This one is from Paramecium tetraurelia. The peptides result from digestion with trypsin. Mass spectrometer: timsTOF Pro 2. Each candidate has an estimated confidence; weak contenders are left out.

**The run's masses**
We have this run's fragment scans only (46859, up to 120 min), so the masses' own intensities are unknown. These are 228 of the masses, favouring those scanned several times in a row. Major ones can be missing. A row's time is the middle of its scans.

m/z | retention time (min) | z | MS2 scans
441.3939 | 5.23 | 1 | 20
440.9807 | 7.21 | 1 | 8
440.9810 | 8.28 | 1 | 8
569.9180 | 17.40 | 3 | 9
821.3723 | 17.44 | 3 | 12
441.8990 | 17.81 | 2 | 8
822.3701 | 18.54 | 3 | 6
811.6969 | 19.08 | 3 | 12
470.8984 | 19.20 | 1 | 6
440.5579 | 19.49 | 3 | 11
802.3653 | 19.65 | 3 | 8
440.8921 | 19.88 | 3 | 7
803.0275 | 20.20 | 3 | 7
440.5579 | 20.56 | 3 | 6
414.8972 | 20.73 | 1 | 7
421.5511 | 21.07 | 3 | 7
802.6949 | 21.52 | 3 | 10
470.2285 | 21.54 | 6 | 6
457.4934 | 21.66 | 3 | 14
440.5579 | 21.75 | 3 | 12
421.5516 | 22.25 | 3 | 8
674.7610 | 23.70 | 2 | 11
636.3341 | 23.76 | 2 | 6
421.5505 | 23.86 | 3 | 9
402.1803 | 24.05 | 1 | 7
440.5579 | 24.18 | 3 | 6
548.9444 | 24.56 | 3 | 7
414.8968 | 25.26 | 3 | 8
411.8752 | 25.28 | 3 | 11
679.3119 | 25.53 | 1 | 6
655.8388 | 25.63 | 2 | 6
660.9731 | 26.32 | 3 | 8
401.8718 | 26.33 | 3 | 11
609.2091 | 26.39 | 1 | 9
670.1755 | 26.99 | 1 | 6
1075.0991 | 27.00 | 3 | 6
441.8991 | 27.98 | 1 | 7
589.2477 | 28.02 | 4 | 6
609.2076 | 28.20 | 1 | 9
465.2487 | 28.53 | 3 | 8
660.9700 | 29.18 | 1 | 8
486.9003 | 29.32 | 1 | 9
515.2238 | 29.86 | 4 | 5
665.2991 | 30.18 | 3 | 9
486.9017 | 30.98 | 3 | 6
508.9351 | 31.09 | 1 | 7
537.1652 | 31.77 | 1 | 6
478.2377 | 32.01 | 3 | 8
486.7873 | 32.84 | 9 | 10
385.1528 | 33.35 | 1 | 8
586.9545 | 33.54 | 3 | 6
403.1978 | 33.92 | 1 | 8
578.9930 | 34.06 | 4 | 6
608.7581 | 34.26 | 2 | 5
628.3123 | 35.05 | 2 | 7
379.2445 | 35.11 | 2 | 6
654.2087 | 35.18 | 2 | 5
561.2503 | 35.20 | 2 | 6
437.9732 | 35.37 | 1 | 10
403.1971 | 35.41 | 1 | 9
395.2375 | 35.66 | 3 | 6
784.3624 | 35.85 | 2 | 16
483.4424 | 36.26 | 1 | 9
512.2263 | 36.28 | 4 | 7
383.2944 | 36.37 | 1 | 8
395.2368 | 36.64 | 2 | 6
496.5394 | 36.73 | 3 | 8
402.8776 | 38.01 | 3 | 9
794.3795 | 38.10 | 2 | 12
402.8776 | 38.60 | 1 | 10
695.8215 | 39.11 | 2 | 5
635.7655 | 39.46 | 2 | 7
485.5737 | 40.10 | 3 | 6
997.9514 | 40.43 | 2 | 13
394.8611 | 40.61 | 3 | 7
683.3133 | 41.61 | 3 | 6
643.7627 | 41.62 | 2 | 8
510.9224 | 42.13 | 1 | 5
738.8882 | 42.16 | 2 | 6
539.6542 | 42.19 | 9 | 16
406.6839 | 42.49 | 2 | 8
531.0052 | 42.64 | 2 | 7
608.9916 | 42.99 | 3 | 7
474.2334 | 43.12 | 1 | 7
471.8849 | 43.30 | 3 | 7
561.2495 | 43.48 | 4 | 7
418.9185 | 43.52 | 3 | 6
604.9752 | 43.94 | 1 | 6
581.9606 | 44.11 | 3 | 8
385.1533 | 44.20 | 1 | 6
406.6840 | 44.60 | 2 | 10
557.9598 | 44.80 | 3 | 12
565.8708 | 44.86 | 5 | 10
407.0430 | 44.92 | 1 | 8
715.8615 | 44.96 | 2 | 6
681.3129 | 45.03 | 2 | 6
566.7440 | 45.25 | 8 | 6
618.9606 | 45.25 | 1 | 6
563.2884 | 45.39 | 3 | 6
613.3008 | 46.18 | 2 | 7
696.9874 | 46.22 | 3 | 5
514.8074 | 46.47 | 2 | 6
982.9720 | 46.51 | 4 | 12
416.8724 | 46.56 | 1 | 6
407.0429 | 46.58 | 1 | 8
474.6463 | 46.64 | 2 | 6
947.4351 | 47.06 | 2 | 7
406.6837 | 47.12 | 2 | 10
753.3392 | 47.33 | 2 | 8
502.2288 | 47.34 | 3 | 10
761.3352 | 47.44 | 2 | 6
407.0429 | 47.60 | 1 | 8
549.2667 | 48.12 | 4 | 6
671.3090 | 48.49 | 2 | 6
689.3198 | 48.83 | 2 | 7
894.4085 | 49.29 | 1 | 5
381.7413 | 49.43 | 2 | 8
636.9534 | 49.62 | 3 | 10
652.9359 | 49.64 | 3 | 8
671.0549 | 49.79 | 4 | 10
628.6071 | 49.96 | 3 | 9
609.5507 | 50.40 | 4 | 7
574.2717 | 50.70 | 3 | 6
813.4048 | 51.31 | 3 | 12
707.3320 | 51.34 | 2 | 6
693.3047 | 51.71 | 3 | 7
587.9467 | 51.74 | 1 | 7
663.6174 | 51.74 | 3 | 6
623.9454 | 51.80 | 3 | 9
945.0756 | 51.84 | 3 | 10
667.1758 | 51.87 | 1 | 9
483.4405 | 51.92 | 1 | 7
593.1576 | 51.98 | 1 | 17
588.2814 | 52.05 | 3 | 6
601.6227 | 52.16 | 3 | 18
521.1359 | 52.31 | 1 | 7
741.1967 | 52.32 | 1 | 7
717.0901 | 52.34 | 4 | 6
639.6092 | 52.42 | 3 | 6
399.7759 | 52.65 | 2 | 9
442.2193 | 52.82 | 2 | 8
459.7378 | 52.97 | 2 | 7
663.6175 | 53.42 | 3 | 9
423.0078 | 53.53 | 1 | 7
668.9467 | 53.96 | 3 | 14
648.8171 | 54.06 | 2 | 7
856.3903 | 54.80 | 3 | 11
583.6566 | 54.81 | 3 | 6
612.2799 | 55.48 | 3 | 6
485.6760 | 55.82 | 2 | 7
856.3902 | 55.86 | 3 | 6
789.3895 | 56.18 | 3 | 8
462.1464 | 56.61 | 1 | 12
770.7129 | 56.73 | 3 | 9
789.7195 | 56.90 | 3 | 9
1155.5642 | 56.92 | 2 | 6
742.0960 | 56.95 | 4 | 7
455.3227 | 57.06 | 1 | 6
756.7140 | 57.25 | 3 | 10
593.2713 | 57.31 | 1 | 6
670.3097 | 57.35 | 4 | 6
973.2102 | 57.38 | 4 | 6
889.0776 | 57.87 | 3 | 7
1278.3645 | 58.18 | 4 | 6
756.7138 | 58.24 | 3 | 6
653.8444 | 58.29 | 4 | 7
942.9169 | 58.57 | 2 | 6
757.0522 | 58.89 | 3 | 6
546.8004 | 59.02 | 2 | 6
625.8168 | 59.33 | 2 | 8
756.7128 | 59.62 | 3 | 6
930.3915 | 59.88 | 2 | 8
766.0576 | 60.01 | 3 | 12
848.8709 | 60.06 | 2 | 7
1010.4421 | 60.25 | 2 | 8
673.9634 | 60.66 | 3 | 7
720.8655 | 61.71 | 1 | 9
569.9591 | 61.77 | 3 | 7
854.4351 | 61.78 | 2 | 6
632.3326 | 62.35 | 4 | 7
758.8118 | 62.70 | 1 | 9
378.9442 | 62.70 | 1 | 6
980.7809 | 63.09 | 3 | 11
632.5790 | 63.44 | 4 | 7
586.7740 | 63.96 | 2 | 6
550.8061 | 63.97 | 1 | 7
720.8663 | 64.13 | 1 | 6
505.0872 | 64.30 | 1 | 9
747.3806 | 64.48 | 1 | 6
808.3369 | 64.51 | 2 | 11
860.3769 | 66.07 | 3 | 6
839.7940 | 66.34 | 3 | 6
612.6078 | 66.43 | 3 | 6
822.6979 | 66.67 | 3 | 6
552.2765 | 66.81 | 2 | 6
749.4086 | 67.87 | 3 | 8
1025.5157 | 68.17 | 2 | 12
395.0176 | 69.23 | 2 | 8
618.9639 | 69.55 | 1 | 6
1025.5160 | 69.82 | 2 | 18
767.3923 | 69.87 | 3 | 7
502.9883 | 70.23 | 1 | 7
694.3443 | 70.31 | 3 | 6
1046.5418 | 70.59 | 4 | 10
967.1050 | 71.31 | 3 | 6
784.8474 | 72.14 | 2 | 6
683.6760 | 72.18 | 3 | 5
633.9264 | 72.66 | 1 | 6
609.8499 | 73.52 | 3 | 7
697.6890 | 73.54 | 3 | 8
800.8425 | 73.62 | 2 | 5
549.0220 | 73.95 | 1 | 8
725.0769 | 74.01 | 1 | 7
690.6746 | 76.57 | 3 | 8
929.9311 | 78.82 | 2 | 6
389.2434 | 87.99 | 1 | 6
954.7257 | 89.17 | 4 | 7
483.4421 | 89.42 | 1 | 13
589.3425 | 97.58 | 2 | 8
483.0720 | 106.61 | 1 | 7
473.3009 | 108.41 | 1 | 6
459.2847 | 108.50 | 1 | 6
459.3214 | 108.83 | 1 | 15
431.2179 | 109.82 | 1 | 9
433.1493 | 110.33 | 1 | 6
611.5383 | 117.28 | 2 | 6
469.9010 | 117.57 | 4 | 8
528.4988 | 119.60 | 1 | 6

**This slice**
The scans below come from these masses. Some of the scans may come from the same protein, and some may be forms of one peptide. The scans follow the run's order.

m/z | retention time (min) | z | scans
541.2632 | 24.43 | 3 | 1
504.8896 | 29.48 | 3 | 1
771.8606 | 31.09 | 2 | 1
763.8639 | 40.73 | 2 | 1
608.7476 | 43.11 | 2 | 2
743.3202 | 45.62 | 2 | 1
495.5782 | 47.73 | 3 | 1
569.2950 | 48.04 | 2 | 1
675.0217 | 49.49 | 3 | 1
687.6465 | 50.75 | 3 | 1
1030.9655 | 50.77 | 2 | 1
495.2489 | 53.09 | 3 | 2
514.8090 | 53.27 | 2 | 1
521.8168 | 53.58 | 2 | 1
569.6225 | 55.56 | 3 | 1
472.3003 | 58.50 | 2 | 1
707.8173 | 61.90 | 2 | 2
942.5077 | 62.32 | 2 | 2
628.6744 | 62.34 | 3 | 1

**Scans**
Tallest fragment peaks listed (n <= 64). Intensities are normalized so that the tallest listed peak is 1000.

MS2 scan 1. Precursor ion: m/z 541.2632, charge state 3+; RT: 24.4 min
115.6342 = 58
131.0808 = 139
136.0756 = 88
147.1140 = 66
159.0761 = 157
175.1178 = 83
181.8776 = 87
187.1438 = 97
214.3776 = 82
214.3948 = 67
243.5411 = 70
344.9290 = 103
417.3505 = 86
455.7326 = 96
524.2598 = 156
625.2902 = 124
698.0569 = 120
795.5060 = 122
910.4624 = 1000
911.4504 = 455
What it could be: {"TGTISDHPDC(cam)HLIR": "90%"}
Marked peaks:
175.1178 → y1
910.4624 → y7
455.7326 → y7(2+)
524.2598 → y8(2+)
625.2902 → y10(2+)
159.0761 → b2
131.0808 → a2

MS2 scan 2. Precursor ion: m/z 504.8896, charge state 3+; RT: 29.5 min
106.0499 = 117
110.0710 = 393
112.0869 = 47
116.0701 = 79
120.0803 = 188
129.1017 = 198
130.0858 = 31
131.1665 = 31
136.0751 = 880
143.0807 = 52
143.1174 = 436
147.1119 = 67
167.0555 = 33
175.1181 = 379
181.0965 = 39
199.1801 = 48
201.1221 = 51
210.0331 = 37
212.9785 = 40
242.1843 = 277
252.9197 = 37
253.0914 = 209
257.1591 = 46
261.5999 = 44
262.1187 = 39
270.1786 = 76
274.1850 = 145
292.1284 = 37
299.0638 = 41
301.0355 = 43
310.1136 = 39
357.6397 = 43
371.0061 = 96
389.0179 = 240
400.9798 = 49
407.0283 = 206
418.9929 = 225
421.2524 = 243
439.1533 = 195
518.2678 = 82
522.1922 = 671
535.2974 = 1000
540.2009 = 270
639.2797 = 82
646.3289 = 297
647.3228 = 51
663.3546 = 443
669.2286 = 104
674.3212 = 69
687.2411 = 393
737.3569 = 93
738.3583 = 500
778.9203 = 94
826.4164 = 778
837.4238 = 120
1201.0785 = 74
What it could be: {"HDGETM(ox)YQNFVR": "99%"}
Marked peaks:
175.1181 → y1
274.1850 → y2
421.2524 → y3
535.2974 → y4
663.3546 → y5
826.4164 → y6
253.0914 → b2
310.1136 → b3
439.1533 → b4
540.2009 → b5
687.2411 → b6
257.1591 → y2-17
518.2678 → y4-17
646.3289 → y5-17
522.1922 → b5-18
261.5999 → b5-18(2+)
669.2286 → b6-18
262.1187 → NF internal
292.1284 → YQ internal
110.0710 → Imm-H
112.0869 → Imm-R-17
120.0803 → Imm-F
136.0751 → Imm-Y

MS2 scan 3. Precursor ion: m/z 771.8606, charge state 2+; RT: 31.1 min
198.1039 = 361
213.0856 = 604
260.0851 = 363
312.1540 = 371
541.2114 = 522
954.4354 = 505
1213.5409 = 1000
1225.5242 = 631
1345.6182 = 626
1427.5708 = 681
What it could be: {"ETVSATSNIVC(cam)M(ox)SK": "60%", "something unlisted": "40%"}
Marked peaks:
541.2114 → y4
954.4354 → y8
1213.5409 → y11
213.0856 → b2-18
312.1540 → b3-18

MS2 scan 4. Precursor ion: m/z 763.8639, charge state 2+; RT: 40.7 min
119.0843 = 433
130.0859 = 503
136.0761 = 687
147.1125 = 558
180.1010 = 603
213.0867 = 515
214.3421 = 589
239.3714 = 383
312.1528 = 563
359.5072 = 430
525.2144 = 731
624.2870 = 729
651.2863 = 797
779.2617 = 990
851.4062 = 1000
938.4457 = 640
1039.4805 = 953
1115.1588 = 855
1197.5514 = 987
What it could be: {"ETVSATSNIVC(cam)MSK": "99%"}
Marked peaks:
147.1125 → y1
525.2144 → y4
624.2870 → y5
851.4062 → y7
938.4457 → y8
1039.4805 → y9
1197.5514 → y11
130.0859 → y1-17
213.0867 → b2-18
312.1528 → b3-18

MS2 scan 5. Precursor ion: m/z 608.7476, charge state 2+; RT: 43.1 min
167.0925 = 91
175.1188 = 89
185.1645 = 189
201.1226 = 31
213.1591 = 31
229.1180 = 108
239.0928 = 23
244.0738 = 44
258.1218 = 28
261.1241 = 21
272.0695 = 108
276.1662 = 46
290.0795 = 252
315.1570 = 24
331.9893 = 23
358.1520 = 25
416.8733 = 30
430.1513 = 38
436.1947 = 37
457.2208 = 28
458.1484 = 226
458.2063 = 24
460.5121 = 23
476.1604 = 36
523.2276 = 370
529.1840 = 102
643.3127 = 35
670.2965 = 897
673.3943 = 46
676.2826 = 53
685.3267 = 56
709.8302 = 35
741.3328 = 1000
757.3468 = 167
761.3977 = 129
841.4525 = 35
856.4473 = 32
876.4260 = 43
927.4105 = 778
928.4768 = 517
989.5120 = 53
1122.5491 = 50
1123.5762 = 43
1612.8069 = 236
What it could be: {"EC(cam)WAFSC(cam)TR": "99%"}
Marked peaks:
175.1188 → y1
276.1662 → y2
436.1947 → y3
523.2276 → y4
670.2965 → y5
741.3328 → y6
927.4105 → y7
290.0795 → b2
476.1604 → b3
272.0695 → b2-18
458.1484 → b3-18
529.1840 → b4-18
258.1218 → WA internal

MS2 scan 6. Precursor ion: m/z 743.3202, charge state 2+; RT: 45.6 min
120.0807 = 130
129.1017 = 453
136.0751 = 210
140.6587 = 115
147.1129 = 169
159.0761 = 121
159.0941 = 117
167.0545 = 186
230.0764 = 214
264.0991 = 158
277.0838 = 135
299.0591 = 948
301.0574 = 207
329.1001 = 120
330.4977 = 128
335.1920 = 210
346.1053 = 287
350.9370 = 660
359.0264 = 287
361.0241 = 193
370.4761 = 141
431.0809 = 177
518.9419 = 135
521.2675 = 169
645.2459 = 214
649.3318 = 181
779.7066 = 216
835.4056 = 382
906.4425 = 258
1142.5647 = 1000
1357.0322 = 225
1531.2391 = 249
What it could be: {"ESM(ox)ESAWQWSTK": "99%"}
Marked peaks:
147.1129 → y1
335.1920 → y3
521.2675 → y4
649.3318 → y5
835.4056 → y6
906.4425 → y7
129.1017 → y1-18
346.1053 → b3-18
159.0941 → Imm-W

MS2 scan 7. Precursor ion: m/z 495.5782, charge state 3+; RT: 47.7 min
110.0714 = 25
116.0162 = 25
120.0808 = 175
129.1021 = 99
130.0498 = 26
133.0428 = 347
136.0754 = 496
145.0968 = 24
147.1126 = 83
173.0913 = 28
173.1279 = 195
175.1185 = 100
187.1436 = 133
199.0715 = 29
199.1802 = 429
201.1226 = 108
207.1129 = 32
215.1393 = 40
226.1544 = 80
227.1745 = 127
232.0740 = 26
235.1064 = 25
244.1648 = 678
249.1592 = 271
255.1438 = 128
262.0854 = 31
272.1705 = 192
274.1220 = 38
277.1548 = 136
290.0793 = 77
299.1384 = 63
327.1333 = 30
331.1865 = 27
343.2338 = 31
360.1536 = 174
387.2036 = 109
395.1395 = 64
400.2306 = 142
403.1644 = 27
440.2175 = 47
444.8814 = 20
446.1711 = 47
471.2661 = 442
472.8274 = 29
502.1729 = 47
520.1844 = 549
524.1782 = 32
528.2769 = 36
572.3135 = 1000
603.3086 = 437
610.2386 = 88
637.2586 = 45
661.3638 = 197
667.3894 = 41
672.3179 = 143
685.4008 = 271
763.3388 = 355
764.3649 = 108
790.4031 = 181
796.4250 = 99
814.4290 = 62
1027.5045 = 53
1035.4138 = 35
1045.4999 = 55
What it could be: {"LYYAC(cam)ELTAQPR": "99%"}
Marked peaks:
175.1185 → y1
272.1705 → y2
400.2306 → y3
471.2661 → y4
572.3135 → y5
685.4008 → y6
814.4290 → y7
1045.4999 → y9
277.1548 → b2
440.2175 → b3
255.1438 → y2-17
667.3894 → y6-18
796.4250 → y7-18
1027.5045 → y9-18
249.1592 → a2
395.1395 → YAC(cam) internal
403.1644 → C(cam)EL internal
524.1782 → YAC(cam)E internal
133.0428 → Imm-C(cam)
136.0754 → Imm-Y

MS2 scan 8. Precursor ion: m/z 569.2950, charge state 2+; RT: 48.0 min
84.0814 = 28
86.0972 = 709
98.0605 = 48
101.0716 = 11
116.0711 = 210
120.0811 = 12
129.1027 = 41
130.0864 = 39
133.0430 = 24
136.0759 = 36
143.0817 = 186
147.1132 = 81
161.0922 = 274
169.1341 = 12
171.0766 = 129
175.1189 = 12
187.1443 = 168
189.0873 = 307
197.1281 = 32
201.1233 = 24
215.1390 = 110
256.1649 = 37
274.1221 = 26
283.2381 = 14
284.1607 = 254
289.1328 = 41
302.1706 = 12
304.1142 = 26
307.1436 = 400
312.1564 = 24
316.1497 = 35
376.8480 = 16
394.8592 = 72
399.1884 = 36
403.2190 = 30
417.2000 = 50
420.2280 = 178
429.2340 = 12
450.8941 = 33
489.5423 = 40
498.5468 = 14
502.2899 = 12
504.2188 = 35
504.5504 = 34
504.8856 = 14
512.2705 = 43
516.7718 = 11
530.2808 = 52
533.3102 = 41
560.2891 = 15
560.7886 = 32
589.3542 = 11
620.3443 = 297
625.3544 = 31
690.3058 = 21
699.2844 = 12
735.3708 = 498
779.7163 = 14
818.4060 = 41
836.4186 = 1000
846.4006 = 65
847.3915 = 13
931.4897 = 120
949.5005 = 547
What it could be: {"STLTDSLLC(cam)K": "99%"}
Marked peaks:
147.1132 → y1
307.1436 → y2
420.2280 → y3
533.3102 → y4
620.3443 → y5
735.3708 → y6
836.4186 → y7
949.5005 → y8
189.0873 → b2
302.1706 → b3
403.2190 → b4
129.1027 → y1-18
130.0864 → y1-17
289.1328 → y2-18
818.4060 → y7-18
931.4897 → y8-18
516.7718 → y9-18(2+)
171.0766 → b2-18
284.1607 → b3-18
161.0922 → a2
560.2891 → parent-18(2+)
187.1443 → TL-28 internal
197.1281 → TL-18 internal
201.1233 → SL internal
215.1390 → TL internal
274.1221 → LC(cam) internal
304.1142 → TDS internal
316.1497 → DSL internal
417.2000 → LTDS internal
429.2340 → DSLL internal
84.0814 → Imm-K-17
86.0972 → Imm-L/I
133.0430 → Imm-C(cam)

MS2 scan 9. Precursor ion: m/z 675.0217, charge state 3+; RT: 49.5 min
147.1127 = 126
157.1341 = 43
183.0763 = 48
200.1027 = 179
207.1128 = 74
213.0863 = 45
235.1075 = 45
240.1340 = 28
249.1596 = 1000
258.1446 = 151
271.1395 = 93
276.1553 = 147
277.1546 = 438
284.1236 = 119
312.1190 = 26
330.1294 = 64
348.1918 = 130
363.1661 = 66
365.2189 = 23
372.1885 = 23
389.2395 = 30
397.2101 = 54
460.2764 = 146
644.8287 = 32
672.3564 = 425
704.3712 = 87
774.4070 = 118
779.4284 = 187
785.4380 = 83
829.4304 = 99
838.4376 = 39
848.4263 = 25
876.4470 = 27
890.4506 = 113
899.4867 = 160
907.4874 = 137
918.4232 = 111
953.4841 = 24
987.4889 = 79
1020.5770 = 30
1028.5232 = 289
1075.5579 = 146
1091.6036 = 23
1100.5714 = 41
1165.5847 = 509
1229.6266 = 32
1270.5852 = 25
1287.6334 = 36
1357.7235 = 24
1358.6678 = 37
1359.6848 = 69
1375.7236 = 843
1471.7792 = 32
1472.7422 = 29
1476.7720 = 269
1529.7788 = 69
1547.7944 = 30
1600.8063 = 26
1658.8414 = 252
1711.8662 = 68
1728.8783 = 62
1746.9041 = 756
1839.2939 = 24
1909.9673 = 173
What it could be: {"IYAQATPLHENLPDAIEK": "99%"}
Marked peaks:
147.1127 → y1
276.1553 → y2
389.2395 → y3
460.2764 → y4
672.3564 → y6
785.4380 → y7
899.4867 → y8
1028.5232 → y9
1165.5847 → y10
1375.7236 → y12
1476.7720 → y13
1547.7944 → y14
774.4070 → y14(2+)
838.4376 → y15(2+)
1746.9041 → y16
1909.9673 → y17
277.1546 → b2
348.1918 → b3
258.1446 → y2-18
1357.7235 → y12-18
1658.8414 → y15-17
829.4304 → y15-18(2+)
1728.8783 → y16-18
249.1596 → a2
200.1027 → AQ internal
207.1128 → YA-28 internal
213.0863 → PD internal
235.1075 → YA internal
271.1395 → AQA internal
284.1236 → PDA internal
363.1661 → YAQ internal
372.1885 → AQAT internal
397.2101 → LPDA internal
704.3712 → PLHENL internal

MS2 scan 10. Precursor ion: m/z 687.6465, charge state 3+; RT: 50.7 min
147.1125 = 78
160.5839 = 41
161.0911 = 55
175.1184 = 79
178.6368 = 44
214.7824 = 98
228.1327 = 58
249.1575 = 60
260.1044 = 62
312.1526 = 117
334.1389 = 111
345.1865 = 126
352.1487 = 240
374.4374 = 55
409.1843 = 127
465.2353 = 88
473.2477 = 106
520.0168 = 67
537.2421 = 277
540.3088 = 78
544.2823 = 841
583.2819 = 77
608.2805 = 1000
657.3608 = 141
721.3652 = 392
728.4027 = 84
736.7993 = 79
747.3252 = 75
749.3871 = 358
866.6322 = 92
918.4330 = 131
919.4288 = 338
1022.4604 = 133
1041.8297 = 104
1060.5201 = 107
What it could be: {"TSYLYEGPQDDAIAQSM(ox)R": "90%"}
Marked peaks:
175.1184 → y1
409.1843 → y3
537.2421 → y4
608.2805 → y5
721.3652 → y6
1022.4604 → y9
352.1487 → b3
465.2353 → b4
345.1865 → y3-64
473.2477 → y4-64
544.2823 → y5-64
728.4027 → y7-64
334.1389 → b3-18
161.0911 → a2

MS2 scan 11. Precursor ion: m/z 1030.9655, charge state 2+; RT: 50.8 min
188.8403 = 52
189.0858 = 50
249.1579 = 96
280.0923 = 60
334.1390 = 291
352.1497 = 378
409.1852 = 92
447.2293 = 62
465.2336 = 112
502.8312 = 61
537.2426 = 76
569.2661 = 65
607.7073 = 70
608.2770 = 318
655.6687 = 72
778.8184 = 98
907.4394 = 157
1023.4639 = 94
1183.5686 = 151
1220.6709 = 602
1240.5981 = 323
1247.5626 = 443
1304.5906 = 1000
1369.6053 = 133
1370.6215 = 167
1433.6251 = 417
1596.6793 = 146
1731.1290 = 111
The same neutral mass as scan 10, in a different charge state and at about the same time. The peaks in common include that scan's b3, b4, y3, y4 and y5.
What it could be: {"TSYLYEGPQDDAIAQSM(ox)R": "99%"}
Marked peaks:
409.1852 → y3
537.2426 → y4
608.2770 → y5
907.4394 → y8
1247.5626 → y11
1304.5906 → y12
1433.6251 → y13
1596.6793 → y14
189.0858 → b2
352.1497 → b3
465.2336 → b4
1183.5686 → y11-64
334.1390 → b3-18
447.2293 → b4-18

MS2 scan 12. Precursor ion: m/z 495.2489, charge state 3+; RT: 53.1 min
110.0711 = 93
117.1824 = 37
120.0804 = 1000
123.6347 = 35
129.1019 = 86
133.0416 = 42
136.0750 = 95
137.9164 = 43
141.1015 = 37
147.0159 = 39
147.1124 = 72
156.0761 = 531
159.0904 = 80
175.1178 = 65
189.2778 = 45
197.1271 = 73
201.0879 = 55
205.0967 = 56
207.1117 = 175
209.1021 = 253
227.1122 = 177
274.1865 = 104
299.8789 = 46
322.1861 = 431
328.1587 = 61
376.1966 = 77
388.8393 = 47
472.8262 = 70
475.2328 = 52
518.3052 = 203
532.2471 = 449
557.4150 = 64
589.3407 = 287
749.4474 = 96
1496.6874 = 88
What it could be: {"AHLPVAESFGFTAH": "99%"}
Marked peaks:
156.0761 → y1
227.1122 → y2
328.1587 → y3
475.2328 → y4
532.2471 → y5
209.1021 → b2
322.1861 → b3
518.3052 → b5
589.3407 → b6
197.1271 → PV internal
201.0879 → AE internal
205.0967 → FG internal
110.0711 → Imm-H
120.0804 → Imm-F

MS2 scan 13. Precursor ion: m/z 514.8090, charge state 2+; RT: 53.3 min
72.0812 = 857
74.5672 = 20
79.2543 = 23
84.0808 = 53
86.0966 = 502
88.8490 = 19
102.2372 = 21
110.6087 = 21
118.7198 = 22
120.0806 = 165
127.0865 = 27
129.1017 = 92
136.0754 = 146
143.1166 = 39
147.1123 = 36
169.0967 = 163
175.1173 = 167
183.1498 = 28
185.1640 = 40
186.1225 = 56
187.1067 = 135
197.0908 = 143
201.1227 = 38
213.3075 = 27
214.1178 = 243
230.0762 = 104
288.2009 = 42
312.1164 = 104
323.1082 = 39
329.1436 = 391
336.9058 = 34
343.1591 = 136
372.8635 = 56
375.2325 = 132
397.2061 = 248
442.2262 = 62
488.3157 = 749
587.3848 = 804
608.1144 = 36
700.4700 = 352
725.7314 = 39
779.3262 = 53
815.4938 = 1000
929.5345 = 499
What it could be: {"VNDLVLSIR": "99%"}
Marked peaks:
175.1173 → y1
288.2009 → y2
375.2325 → y3
488.3157 → y4
587.3848 → y5
700.4700 → y6
815.4938 → y7
929.5345 → y8
214.1178 → b2
329.1436 → b3
442.2262 → b4
197.0908 → b2-17
312.1164 → b3-17
186.1225 → a2
201.1227 → LS internal
230.0762 → ND internal
343.1591 → NDL internal
72.0812 → Imm-V
86.0966 → Imm-L/I

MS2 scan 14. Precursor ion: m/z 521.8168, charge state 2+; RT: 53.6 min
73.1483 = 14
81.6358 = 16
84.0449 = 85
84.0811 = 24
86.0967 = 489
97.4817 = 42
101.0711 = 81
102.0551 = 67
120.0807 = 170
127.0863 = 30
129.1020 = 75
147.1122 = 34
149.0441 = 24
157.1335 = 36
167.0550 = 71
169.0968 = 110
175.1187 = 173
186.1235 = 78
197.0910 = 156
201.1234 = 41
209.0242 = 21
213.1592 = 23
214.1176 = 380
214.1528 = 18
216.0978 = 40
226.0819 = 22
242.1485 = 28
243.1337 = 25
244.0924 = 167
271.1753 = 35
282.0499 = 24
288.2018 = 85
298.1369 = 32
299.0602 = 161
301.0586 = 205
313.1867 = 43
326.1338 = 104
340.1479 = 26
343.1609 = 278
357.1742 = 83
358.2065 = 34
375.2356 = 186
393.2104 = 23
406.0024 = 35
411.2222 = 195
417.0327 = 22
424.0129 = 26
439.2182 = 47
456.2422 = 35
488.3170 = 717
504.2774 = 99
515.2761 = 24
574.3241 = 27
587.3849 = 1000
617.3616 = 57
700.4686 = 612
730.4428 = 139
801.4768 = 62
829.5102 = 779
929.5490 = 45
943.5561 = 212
What it could be: {"VNELVLSIR": "99%"}
Marked peaks:
175.1187 → y1
288.2018 → y2
375.2356 → y3
488.3170 → y4
587.3849 → y5
700.4686 → y6
829.5102 → y7
943.5561 → y8
214.1176 → b2
343.1609 → b3
456.2422 → b4
271.1753 → y2-17
358.2065 → y3-17
197.0910 → b2-17
326.1338 → b3-17
439.2182 → b4-17
186.1235 → a2
201.1234 → LS internal
213.1592 → LV internal
216.0978 → NE-28 internal
226.0819 → NE-18 internal
243.1337 → EL internal
244.0924 → NE internal
357.1742 → NEL internal
84.0449 → Imm-E-18
86.0967 → Imm-L/I
102.0551 → Imm-E

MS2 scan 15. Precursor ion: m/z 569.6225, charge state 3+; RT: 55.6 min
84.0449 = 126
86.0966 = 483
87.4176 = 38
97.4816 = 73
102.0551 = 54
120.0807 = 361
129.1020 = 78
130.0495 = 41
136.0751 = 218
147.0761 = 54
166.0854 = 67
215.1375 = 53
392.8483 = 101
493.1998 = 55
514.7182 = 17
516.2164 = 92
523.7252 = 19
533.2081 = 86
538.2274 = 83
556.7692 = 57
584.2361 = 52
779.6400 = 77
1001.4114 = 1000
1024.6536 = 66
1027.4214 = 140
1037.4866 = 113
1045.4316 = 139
What it could be: no peptide assigned

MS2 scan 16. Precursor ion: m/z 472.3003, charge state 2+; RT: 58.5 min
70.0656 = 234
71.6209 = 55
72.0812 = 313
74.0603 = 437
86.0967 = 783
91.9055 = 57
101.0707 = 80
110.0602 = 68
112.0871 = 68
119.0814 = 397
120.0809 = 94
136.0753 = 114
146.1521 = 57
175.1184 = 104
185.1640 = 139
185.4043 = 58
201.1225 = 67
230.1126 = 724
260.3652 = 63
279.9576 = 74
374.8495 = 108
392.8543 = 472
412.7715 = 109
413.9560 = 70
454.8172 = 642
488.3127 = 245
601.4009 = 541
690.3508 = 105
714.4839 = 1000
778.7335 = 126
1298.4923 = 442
What it could be: {"TQLLSLIR": "75%", "something unlisted": "25%"}
Marked peaks:
175.1184 → y1
488.3127 → y4
601.4009 → y5
714.4839 → y6
230.1126 → b2
412.7715 → y7-18(2+)
74.0603 → a1
201.1225 → LS internal
86.0967 → Imm-L/I
101.0707 → Imm-Q
112.0871 → Imm-R-17

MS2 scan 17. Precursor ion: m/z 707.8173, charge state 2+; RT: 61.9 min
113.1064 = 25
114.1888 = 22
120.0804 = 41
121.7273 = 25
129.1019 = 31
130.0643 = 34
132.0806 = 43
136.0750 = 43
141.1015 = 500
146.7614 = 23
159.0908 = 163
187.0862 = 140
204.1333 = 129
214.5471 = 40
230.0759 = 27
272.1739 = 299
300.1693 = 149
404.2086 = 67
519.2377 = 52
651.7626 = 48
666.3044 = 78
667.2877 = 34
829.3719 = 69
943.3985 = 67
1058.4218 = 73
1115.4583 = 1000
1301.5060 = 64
What it could be: {"LWGDNYFDAEGK": "99%"}
Marked peaks:
204.1333 → y2
404.2086 → y4
519.2377 → y5
666.3044 → y6
829.3719 → y7
1115.4583 → y10
300.1693 → b2
129.1019 → y1-18
272.1739 → a2
230.0759 → DN internal
120.0804 → Imm-F
136.0750 → Imm-Y
159.0908 → Imm-W

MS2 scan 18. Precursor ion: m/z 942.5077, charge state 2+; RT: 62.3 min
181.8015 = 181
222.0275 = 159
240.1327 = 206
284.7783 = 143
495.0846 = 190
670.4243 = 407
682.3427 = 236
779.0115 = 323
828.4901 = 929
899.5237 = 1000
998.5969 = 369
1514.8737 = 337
What it could be: {"GTVIEEEQVAGTPLSVVR": "60%", "something unlisted": "40%"}
Marked peaks:
670.4243 → y6
828.4901 → y8
899.5237 → y9
998.5969 → y10
240.1327 → b3-18

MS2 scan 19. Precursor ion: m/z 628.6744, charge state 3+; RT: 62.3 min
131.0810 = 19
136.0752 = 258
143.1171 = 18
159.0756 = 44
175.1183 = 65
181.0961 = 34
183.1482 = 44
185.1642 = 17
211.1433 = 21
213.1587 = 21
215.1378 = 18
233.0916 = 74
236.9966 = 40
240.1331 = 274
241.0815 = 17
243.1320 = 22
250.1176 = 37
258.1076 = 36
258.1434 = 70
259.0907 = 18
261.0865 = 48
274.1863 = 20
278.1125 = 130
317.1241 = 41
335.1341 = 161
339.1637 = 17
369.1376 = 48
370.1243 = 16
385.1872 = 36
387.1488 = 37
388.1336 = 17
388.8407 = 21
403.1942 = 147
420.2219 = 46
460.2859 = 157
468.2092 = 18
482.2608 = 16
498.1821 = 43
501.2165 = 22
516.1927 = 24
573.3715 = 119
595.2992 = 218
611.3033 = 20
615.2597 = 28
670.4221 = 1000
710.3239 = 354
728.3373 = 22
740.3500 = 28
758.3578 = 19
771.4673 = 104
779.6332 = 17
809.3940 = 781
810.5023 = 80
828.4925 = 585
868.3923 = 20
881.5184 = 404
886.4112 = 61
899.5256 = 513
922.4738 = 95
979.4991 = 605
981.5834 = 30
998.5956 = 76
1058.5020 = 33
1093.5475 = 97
What it could be: {"GTVIEEEQVAGTPLSVVR": "99%"}
Marked peaks:
175.1183 → y1
274.1863 → y2
460.2859 → y4
573.3715 → y5
670.4221 → y6
771.4673 → y7
828.4925 → y8
899.5256 → y9
998.5956 → y10
159.0756 → b2
258.1434 → b3
758.3578 → b7
886.4112 → b8
881.5184 → y9-18
240.1331 → b3-18
482.2608 → b5-18
611.3033 → b6-18
740.3500 → b7-18
131.0810 → a2
183.1482 → PL-28 internal
185.1642 → VI-28 internal
211.1433 → PL internal
213.1587 → VI internal
215.1378 → IE-28 internal
241.0815 → EE-18 internal
243.1320 → IE internal
258.1076 → EQ internal
259.0907 → EE internal
369.1376 → EEQ-18 internal
370.1243 → EEE-18 internal
387.1488 → EEQ internal
388.1336 → EEE internal
501.2165 → IEEE internal
516.1927 → EEEQ internal
Probably co-isolated: YNGIVDC(cam)FIR [z=2] - b2 278.1125, b3 335.1341, y4 595.2992, y5 710.3239, y6 809.3940, y7 922.4738, y8 979.4991, y9 1093.5475

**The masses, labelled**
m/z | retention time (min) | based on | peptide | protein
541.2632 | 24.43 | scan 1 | TGTISDHPDC(cam)HLIR | Tr-type G domain-containing protein (A0CEH0)
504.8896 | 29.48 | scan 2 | HDGETM(ox)YQNFVR | Tr-type G domain-containing protein (A0CEH0)
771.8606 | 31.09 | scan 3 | ETVSATSNIVC(cam)M(ox)SK (uncertain) | Tr-type G domain-containing protein (A0CEH0), if the peptide is right
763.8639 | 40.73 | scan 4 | ETVSATSNIVC(cam)MSK | Tr-type G domain-containing protein (A0CEH0)
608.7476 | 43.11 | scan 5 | EC(cam)WAFSC(cam)TR | Tr-type G domain-containing protein (A0CEH0)
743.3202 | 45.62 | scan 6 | ESM(ox)ESAWQWSTK | Tr-type G domain-containing protein (A0CEH0)
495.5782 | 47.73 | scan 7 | LYYAC(cam)ELTAQPR | Tr-type G domain-containing protein (A0CEH0)
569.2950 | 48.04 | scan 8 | STLTDSLLC(cam)K | Tr-type G domain-containing protein (A0CEH0)
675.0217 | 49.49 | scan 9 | IYAQATPLHENLPDAIEK | Tr-type G domain-containing protein (A0CEH0)
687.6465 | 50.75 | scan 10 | TSYLYEGPQDDAIAQSM(ox)R | Tr-type G domain-containing protein (A0CEH0)
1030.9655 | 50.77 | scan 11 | TSYLYEGPQDDAIAQSM(ox)R | Tr-type G domain-containing protein (A0CEH0)
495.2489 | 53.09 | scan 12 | AHLPVAESFGFTAH | Tr-type G domain-containing protein (A0CEH0)
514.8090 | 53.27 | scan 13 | VNDLVLSIR | Tr-type G domain-containing protein (A0CEH0)
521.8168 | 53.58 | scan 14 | VNELVLSIR | a variant or close relative of Tr-type G domain-containing protein (A0CEH0)
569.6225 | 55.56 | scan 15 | unlabelled | -
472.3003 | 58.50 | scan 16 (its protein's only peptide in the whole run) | TQLLSLIR (uncertain) | RNA helicase (A0BZ04), if the peptide is right (rests on one peptide)
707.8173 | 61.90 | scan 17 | LWGDNYFDAEGK | Tr-type G domain-containing protein (A0CEH0)
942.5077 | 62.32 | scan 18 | GTVIEEEQVAGTPLSVVR (uncertain) | Tr-type G domain-containing protein (A0CEH0), if the peptide is right
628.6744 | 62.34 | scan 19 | GTVIEEEQVAGTPLSVVR | Tr-type G domain-containing protein (A0CEH0)

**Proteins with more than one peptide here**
- Scans 1, 2, 4, 5, 6, 7, 8, 9, 10, 11, 12, 13, 14, 17 and 19: 14 peptides of Tr-type G domain-containing protein (GSPATT00037624001, A0CEH0) or of its close relatives. Scans 3 and 18 may belong here too.